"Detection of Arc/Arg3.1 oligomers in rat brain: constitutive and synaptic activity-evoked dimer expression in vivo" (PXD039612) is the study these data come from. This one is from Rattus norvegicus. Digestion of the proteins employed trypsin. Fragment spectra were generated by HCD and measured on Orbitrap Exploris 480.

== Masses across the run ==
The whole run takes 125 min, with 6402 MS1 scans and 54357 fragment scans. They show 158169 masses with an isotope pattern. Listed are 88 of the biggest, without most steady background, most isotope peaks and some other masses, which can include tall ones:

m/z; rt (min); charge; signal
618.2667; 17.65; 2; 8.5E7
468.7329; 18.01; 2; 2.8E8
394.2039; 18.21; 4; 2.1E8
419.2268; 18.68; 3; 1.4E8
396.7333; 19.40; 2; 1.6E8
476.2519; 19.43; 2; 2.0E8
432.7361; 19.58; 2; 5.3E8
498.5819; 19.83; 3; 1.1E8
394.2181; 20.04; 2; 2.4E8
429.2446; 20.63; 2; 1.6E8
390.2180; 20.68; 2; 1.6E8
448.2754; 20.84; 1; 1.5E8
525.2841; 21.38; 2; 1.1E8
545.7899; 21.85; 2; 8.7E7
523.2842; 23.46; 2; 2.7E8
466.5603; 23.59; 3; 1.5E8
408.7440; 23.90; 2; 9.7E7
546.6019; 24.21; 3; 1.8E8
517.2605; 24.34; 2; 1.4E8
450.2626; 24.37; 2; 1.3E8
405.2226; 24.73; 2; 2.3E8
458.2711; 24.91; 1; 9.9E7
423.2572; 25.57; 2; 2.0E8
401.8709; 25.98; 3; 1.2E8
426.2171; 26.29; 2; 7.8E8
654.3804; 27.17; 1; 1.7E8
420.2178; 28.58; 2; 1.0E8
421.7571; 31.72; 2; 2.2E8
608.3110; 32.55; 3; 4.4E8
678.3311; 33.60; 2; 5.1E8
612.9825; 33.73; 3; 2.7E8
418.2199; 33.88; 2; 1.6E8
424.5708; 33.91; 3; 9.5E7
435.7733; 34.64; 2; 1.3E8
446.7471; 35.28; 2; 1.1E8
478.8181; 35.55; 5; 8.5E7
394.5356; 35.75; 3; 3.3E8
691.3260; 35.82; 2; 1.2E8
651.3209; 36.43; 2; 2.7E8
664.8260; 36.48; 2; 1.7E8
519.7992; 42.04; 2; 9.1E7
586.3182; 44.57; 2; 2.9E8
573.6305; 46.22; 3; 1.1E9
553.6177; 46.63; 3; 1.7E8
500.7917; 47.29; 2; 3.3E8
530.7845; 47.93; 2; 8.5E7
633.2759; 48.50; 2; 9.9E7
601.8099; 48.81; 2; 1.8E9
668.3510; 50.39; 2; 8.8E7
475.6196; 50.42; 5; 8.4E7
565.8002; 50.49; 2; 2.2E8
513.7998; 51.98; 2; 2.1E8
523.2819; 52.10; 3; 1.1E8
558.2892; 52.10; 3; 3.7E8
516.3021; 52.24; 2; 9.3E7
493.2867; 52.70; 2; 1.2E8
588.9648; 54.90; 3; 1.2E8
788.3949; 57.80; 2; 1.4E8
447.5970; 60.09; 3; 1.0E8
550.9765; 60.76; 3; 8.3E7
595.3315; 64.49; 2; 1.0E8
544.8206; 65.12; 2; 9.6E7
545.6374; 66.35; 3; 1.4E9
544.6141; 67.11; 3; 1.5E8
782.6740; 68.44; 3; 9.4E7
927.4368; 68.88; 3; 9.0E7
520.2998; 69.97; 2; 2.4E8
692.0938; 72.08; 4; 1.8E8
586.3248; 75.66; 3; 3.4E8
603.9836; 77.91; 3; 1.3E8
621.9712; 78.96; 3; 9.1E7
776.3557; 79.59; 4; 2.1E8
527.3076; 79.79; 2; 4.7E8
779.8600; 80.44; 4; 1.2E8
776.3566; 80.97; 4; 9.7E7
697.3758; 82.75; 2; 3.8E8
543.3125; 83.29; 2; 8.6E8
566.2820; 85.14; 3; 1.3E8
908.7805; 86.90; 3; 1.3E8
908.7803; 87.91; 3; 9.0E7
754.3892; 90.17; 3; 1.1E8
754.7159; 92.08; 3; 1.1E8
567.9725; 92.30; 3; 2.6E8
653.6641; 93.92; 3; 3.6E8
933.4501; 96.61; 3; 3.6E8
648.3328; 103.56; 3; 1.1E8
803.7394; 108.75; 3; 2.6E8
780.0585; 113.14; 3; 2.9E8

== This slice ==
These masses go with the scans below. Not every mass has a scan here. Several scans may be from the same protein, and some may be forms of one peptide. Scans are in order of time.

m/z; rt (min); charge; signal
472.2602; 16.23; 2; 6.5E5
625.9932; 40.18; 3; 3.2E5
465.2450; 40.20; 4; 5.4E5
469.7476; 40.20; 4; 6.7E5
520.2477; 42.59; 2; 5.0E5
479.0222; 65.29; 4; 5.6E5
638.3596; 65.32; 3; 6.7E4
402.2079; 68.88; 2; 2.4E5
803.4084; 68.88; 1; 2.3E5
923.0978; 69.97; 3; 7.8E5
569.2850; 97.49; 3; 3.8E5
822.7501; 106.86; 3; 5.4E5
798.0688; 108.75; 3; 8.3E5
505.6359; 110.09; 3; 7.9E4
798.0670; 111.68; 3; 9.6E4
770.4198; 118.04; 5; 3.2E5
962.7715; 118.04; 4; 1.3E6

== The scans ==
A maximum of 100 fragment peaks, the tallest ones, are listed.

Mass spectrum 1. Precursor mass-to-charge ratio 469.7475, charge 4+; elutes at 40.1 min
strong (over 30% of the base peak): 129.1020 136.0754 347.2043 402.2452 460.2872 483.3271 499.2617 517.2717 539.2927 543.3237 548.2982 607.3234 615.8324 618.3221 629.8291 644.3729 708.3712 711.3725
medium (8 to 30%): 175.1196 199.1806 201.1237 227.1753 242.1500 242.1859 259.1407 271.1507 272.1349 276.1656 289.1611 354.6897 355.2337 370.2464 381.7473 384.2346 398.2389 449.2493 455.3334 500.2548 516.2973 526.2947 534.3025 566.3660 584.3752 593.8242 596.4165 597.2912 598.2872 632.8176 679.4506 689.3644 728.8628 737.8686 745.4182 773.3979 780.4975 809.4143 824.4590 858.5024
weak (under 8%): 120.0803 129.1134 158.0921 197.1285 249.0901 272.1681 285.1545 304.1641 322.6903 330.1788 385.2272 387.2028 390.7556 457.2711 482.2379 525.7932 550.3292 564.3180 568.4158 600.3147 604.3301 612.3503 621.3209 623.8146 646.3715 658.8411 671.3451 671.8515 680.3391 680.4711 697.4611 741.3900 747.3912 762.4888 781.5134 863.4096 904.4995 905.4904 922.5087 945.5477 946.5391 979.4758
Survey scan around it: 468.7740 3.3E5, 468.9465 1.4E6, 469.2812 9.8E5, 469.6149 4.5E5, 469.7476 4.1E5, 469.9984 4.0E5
Matches: {"RNLDIERPTYTN[Deamidated]LNR": "99%"}
Fragment matches: 175.12 (y1), 289.16 (y2), 402.25 (y3), 517.27 (y4), 259.14 (y4²⁺), 618.32 (y5), 979.48 (y8), 632.82 (y10²⁺), 689.36 (y11²⁺), 271.15 (b2), 384.23 (b3), 499.26 (b4), 612.35 (b5), 741.39 (b6), 449.25 (b7²⁺), 548.30 (b9²⁺), 629.83 (b10²⁺), 737.87 (b12²⁺), 158.09 (y1-NH3), 272.13 (y2-NH3), 600.31 (y5-H2O), 623.81 (y10-H2O²⁺), 482.24 (b4-NH3), 539.29 (b9-H2O²⁺), 621.32 (b10-NH3²⁺), 671.35 (b11-H2O²⁺), 728.86 (b12-H2O²⁺), 129.11 (a1), 136.08 (immonium Y), 671.85 (b11-H2O²⁺ iso1)

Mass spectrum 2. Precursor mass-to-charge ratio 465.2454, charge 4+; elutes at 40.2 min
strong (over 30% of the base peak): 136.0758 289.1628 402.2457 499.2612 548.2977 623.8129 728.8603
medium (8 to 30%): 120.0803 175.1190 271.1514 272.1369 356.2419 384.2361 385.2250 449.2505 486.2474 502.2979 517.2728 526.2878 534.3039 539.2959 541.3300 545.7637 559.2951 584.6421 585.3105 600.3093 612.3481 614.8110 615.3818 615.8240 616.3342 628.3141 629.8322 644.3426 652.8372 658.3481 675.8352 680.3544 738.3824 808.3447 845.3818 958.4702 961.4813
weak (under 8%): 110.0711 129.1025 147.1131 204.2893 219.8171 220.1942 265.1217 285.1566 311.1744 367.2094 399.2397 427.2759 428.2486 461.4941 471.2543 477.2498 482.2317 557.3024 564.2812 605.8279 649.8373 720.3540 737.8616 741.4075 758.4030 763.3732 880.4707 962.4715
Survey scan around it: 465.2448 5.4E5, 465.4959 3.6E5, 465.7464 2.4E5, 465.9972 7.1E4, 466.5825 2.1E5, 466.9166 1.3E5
Relative to scan 1, the neutral mass is about 18.01 Da lighter. Recurring here: that scan's b4, b5, b7²⁺, b9²⁺, b10²⁺, y1, y2 and y3. Moved by the same mass, divided by the ion's charge: that scan's b12²⁺ to 728.86, y5 to 600.31, y8 to 961.48, y10²⁺ to 623.81.
Matches: {"RNLDIERPTYTN[Ammonia-loss]LNR": "65%"}
Fragment matches: 175.12 (y1), 289.16 (y2), 402.25 (y3), 600.31 (y5), 763.37 (y6), 961.48 (y8), 559.30 (y9²⁺), 623.81 (y10²⁺), 737.86 (y12²⁺), 271.15 (b2), 384.24 (b3), 499.26 (b4), 612.35 (b5), 449.25 (b7²⁺), 548.30 (b9²⁺), 629.83 (b10²⁺), 680.35 (b11²⁺), 728.86 (b12²⁺), 486.25 (b12³⁺), 272.14 (y2-NH3), 385.23 (y3-NH3), 614.81 (y10-H2O²⁺), 367.21 (b3-NH3), 482.23 (b4-NH3), 880.47 (b7-NH3), 539.30 (b9-H2O²⁺), 720.35 (b12-NH3²⁺), 356.24 (a3), 136.08 (immonium Y)

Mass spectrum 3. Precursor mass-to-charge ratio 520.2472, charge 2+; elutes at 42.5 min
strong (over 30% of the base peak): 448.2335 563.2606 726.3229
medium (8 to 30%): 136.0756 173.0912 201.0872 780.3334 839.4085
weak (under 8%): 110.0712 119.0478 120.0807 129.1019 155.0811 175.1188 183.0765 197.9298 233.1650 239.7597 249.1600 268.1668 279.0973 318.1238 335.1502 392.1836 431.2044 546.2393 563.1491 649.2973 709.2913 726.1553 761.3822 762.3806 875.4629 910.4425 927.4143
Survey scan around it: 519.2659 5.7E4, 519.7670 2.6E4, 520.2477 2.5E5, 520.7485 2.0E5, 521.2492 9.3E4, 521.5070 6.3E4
Matches: {"EAIYDIC[Carbamidomethyl]R": "99%"}
Fragment matches: 175.12 (y1), 335.15 (y2), 448.23 (y3), 563.26 (y4), 726.32 (y5), 839.41 (y6), 910.44 (y7), 201.09 (b2), 318.12 (y2-NH3), 431.20 (y3-NH3), 546.24 (y4-NH3), 709.29 (y5-NH3), 183.08 (b2-H2O), 173.09 (a2), 279.10 (int. YD), 392.18 (int. IYD), 136.08 (immonium Y)

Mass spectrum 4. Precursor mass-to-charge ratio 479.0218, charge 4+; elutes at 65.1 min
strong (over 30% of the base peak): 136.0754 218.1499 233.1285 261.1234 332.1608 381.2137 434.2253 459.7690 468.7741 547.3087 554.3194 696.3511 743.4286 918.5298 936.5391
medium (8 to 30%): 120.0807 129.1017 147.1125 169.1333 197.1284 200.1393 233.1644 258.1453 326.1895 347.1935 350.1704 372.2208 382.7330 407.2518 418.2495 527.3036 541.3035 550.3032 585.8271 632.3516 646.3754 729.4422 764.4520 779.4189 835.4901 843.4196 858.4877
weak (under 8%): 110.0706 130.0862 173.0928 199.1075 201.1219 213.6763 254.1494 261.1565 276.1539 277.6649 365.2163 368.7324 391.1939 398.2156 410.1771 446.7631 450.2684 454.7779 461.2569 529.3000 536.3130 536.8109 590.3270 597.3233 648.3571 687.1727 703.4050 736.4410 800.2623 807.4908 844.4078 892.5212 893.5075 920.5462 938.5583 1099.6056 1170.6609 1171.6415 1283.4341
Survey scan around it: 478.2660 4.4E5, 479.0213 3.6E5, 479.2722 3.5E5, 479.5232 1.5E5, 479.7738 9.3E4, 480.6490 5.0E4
Matches: {"RIHFPLATYAPVISAEK": "99%"}
Fragment matches: 147.11 (y1), 276.15 (y2), 347.19 (y3), 434.23 (y4), 547.31 (y5), 646.38 (y6), 743.43 (y7), 372.22 (y7²⁺), 407.25 (b3), 554.32 (b4), 277.66 (b4²⁺), 326.19 (b5²⁺), 764.45 (b6), 382.73 (b6²⁺), 835.49 (b7), 418.25 (b7²⁺), 936.54 (b8), 468.77 (b8²⁺), 1099.61 (b9), 550.30 (b9²⁺), 585.83 (b10²⁺), 129.10 (y1-H2O), 130.09 (y1-NH3), 258.15 (y2-H2O), 529.30 (y5-H2O), 536.31 (b4-H2O), 918.53 (b8-H2O), 459.77 (b8-H2O²⁺), 541.30 (b9-H2O²⁺), 169.13 (int. PV-CO), 173.09 (int. AT), 197.13 (int. PV), 201.12 (int. IS), 332.16 (int. YAP), 398.22 (int. IHF), 597.32 (int. PVISAE), 110.07 (immonium H), 120.08 (immonium F), 136.08 (immonium Y)

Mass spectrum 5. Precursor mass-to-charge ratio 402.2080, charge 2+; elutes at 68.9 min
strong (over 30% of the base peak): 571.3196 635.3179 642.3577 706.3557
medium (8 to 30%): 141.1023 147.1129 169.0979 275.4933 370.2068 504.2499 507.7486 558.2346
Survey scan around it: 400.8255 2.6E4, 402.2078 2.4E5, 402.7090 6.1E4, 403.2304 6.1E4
Matches: {"PANQM[Oxidation]VK": "98%"}
Fragment matches: 147.11 (y1), 635.32 (y5), 706.36 (y6), 169.10 (b2), 558.23 (b5), 504.25 (y4-NH3), 571.32 (y5-CH4SO), 642.36 (y6-CH4SO), 141.10 (a2), 370.21 (p-CH4SO²⁺)

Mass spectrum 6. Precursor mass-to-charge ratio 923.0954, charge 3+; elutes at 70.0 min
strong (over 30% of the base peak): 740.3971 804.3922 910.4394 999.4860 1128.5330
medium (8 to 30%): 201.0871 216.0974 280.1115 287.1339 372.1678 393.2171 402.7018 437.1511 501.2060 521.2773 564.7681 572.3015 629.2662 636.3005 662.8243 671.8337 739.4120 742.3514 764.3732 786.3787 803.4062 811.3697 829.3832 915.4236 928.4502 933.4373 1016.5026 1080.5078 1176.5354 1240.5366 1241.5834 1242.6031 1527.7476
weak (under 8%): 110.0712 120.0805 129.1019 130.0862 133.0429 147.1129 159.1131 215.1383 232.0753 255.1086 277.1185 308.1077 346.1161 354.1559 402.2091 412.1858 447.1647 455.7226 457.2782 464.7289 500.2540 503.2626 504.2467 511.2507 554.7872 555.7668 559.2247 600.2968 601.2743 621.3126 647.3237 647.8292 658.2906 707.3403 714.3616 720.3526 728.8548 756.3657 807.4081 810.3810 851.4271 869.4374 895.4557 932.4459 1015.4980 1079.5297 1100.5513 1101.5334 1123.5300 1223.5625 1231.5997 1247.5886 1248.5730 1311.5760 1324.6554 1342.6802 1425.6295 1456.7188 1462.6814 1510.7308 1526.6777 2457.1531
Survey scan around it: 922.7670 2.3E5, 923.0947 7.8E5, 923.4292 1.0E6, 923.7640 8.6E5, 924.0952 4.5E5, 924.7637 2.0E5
Matches: {"AYHEQLSVAEITNAC[Carbamidomethyl]FEPAN[Deamidated]QM[Oxidation]VK": "99%"}
Fragment matches: 147.11 (y1), 393.22 (y3), 521.28 (y4), 636.30 (y5), 707.34 (y6), 804.39 (y7), 402.70 (y7²⁺), 933.44 (y8), 1080.51 (y9), 1240.54 (y10), 1311.58 (y11), 1425.63 (y12), 1526.68 (y13), 372.17 (b3), 501.21 (b4), 629.27 (b5), 742.35 (b6), 829.38 (b7), 928.45 (b8), 464.73 (b8²⁺), 999.49 (b9), 500.25 (b9²⁺), 1128.53 (b10), 564.77 (b10²⁺), 621.31 (b11²⁺), 1342.68 (b12), 671.83 (b12²⁺), 1456.72 (b13), 728.85 (b13²⁺), 1527.75 (b14), 764.37 (b14²⁺), 129.10 (y1-H2O), 130.09 (y1-NH3), 457.28 (y4-CH4SO), 503.26 (y4-H2O), 504.25 (y4-NH3), 572.30 (y5-CH4SO), 740.40 (y7-CH4SO), 869.44 (y8-CH4SO), 915.42 (y8-H2O), 1016.50 (y9-CH4SO), 1176.54 (y10-CH4SO), 354.16 (b3-H2O), 811.37 (b7-H2O), 910.44 (b8-H2O), 455.72 (b8-H2O²⁺), 555.77 (b10-H2O²⁺), 1324.66 (b12-H2O), 662.82 (b12-H2O²⁺), 720.35 (b13-NH3²⁺), 1510.73 (b14-NH3), 601.27 (a5), 714.36 (a6), 201.09 (int. AE), 215.14 (int. IT), 216.10 (int. TN), 232.08 (int. AC[Carbamidomethyl]), 277.12 (int. FE), 280.11 (int. C[Carbamidomethyl]F-CO), 287.13 (int. TNA), 308.11 (int. C[Carbamidomethyl]F), 346.12 (int. NAC[Carbamidomethyl]), 412.19 (int. PAN[Deamidated]Q), 437.15 (int. C[Carbamidomethyl]FE), 447.16 (int. TNAC[Carbamidomethyl]), 658.29 (int. PAN[Deamidated]QM[Oxidation]V), 110.07 (immonium H), 120.08 (immonium F), 133.04 (immonium C(cam))

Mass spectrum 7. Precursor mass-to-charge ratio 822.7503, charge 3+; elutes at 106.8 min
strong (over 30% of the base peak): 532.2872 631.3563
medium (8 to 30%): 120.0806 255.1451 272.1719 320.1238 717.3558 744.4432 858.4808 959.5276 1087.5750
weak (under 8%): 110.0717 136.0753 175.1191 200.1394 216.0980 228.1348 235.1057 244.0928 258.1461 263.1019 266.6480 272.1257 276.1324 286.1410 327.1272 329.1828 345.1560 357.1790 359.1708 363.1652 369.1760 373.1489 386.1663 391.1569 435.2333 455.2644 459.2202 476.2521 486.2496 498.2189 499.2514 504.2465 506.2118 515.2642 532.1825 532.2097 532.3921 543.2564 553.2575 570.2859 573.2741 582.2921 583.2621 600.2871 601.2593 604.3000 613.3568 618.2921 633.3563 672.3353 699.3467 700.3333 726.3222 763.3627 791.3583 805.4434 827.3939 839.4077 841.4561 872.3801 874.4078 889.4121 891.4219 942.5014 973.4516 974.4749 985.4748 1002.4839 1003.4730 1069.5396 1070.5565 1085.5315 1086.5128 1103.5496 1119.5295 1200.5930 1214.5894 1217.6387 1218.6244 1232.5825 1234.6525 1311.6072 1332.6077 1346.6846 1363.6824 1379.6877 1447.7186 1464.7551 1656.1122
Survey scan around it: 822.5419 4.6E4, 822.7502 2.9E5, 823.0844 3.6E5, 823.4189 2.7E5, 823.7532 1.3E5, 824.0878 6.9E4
Matches: {"FDGALNVD[Carbamidomethyl]LTEFQTNLVPYPR": "90%"}
Fragment matches: 175.12 (y1), 272.17 (y2), 435.23 (y3), 532.29 (y4), 266.65 (y4²⁺), 631.36 (y5), 744.44 (y6), 858.48 (y7), 959.53 (y8), 1087.58 (y9), 1234.65 (y10), 1363.68 (y11), 1464.76 (y12), 263.10 (b2), 320.12 (b3), 391.16 (b4), 504.25 (b5), 618.29 (b6), 717.36 (b7), 889.41 (b8), 1002.48 (b9), 1103.55 (b10), 1232.58 (b11), 255.15 (y2-NH3), 515.26 (y4-NH3), 841.46 (y7-NH3), 942.50 (y8-NH3), 1070.56 (y9-NH3), 1217.64 (y10-NH3), 1346.68 (y11-NH3), 1447.72 (y12-NH3), 373.15 (b4-H2O), 600.29 (b6-H2O), 601.26 (b6-NH3), 699.35 (b7-H2O), 700.33 (b7-NH3), 872.38 (b8-NH3), 985.47 (b9-NH3), 1085.53 (b10-H2O), 1086.51 (b10-NH3), 1214.59 (b11-H2O), 235.11 (a2), 363.17 (a4), 476.25 (a5), 200.14 (int. LN-CO), 216.10 (int. TN), 228.13 (int. LN), 244.09 (int. DGA), 258.15 (int. D[Carbamidomethyl]L-CO), 272.13 (int. VD[Carbamidomethyl]), 276.13 (int. FQ), 286.14 (int. D[Carbamidomethyl]L), 329.18 (int. TNL), 357.18 (int. DGAL), 386.17 (int. NVD[Carbamidomethyl]), 499.25 (int. LNVD[Carbamidomethyl]), 120.08 (immonium F), 136.08 (immonium Y)

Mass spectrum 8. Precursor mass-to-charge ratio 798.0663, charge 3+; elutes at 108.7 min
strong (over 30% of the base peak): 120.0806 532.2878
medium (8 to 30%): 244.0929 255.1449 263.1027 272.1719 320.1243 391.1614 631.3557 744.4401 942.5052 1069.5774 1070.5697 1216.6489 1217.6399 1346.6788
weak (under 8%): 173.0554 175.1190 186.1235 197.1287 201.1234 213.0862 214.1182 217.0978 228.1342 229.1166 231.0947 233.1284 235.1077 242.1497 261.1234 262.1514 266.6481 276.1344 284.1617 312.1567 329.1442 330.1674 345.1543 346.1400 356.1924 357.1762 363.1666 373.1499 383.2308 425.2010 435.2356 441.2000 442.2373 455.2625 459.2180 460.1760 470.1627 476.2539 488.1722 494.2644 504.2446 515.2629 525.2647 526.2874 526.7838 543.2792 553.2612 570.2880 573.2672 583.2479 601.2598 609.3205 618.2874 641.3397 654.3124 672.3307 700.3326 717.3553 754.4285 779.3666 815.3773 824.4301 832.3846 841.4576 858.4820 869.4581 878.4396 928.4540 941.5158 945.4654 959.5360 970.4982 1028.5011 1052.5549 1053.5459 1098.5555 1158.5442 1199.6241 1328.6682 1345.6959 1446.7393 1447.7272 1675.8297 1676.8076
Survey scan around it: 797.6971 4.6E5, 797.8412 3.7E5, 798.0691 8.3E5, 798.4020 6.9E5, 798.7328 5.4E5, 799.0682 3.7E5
Matches: not identified

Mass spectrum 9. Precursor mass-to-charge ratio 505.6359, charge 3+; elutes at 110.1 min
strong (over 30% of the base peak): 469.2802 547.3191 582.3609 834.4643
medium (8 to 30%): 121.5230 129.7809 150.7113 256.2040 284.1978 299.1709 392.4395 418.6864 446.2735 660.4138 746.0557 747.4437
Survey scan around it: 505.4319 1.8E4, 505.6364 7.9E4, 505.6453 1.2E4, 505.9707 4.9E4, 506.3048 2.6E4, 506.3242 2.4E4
Matches: {"[Carbamidomethyl]-LIGQIVSSITASLR": "70%"}
Fragment matches: 446.27 (y4), 547.32 (y5), 660.41 (y6), 747.44 (y7), 834.46 (y8), 284.20 (b2), 469.28 (b4), 582.36 (b5), 256.20 (a2), 299.17 (int. IGQ)

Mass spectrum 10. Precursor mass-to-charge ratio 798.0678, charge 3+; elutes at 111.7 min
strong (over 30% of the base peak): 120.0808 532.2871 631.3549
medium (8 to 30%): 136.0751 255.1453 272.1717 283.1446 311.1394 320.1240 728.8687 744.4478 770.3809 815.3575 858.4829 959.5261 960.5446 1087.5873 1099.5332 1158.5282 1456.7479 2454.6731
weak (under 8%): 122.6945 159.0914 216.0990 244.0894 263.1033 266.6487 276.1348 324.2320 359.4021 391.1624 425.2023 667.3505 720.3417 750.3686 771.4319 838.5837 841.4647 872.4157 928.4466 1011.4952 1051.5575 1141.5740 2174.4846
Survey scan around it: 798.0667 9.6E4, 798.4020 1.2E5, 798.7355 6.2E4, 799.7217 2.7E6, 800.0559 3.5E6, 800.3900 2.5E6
Compared with scan 7, this peptide measures about 74.05 Da lighter. Shared peaks include scan 7's y2, y4, y4²⁺, y5, y6, y7, y8 and y9. Moved by the same mass: that scan's b8 to 815.36, b9 to 928.45, b11 to 1158.53.
Matches: {"FDGALN[Ammonia-loss]VDLTEFQTNLVPYPR": "70%"}
Fragment matches: 272.17 (y2), 532.29 (y4), 266.65 (y4²⁺), 631.35 (y5), 744.45 (y6), 858.48 (y7), 959.53 (y8), 1087.59 (y9), 263.10 (b2), 320.12 (b3), 391.16 (b4), 815.36 (b8), 928.45 (b9), 1158.53 (b11), 255.15 (y2-NH3), 841.46 (y7-NH3), 216.10 (int. TN), 276.13 (int. FQ), 425.20 (int. LN[Ammonia-loss]VD), 120.08 (immonium F), 136.08 (immonium Y)

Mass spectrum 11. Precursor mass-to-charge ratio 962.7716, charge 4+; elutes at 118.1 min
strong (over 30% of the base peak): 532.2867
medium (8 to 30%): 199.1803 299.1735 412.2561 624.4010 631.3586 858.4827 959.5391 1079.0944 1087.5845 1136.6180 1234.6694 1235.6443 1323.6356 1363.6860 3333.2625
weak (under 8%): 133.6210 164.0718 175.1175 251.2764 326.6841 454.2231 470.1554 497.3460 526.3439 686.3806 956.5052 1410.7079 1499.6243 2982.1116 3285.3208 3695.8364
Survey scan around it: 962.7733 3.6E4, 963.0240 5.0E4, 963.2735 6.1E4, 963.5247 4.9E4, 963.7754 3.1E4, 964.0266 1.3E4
Against scan 7, this peptide measures about 1381.83 Da heavier. Recurring here: scan 7's y1, y4, y5, y7, y8, y9, y10 and y11.
Matches: {"LIGQIVSSITASLRFDGALNVDLTEFQTNLVPYPR": "90%"}
Fragment matches: 175.12 (y1), 532.29 (y4), 631.36 (y5), 858.48 (y7), 959.54 (y8), 1087.58 (y9), 1234.67 (y10), 1363.69 (y11), 412.26 (b4), 624.40 (b6), 199.18 (a2), 299.17 (int. IGQ)

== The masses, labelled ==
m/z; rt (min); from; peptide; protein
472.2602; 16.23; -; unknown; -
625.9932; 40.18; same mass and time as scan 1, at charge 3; RNLDIERPTYTN[Deamidated]LNR; Tuba1a (or a close relative)
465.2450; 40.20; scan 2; RNLDIERPTYTN[Ammonia-loss]LNR (uncertain); Tuba1a (or a close relative), if the peptide is right
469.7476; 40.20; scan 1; RNLDIERPTYTN[Deamidated]LNR; Tuba1a (or a close relative)
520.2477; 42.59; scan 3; EAIYDIC[Carbamidomethyl]R; Tuba1a (or a close relative)
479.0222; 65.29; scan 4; RIHFPLATYAPVISAEK; Tuba1a (or a close relative)
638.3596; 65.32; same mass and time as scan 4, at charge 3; RIHFPLATYAPVISAEK; Tuba1a (or a close relative)
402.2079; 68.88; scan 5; PANQM[Oxidation]VK; Tuba1a (or a close relative)
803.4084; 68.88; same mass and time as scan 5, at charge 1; PANQM[Oxidation]VK; Tuba1a (or a close relative)
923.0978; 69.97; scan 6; AYHEQLSVAEITNAC[Carbamidomethyl]FEPAN[Deamidated]QM[Oxidation]VK; Tuba1a (or a close relative)
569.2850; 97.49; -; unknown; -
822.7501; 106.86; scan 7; FDGALNVD[Carbamidomethyl]LTEFQTNLVPYPR; Tuba1a (or a close relative)
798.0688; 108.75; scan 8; unknown; -
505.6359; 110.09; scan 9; [Carbamidomethyl]-LIGQIVSSITASLR (uncertain); Tuba1a (or a close relative), if the peptide is right
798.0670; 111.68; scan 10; FDGALN[Ammonia-loss]VDLTEFQTNLVPYPR (uncertain); Tuba1a (or a close relative), if the peptide is right
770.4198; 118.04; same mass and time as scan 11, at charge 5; LIGQIVSSITASLRFDGALNVDLTEFQTNLVPYPR; Tuba1a (or a close relative)
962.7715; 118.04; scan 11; LIGQIVSSITASLRFDGALNVDLTEFQTNLVPYPR; Tuba1a (or a close relative)

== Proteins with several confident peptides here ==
- Scans 1, 3, 4, 5, 6, 7 and 11: 7 peptides of Tubulin alpha-1A chain (Tuba1a, P68370). These scans cover residues 207-304 of its 451 residues. Each could also come from a close relative. Scans 2, 9 and 10 may belong here too.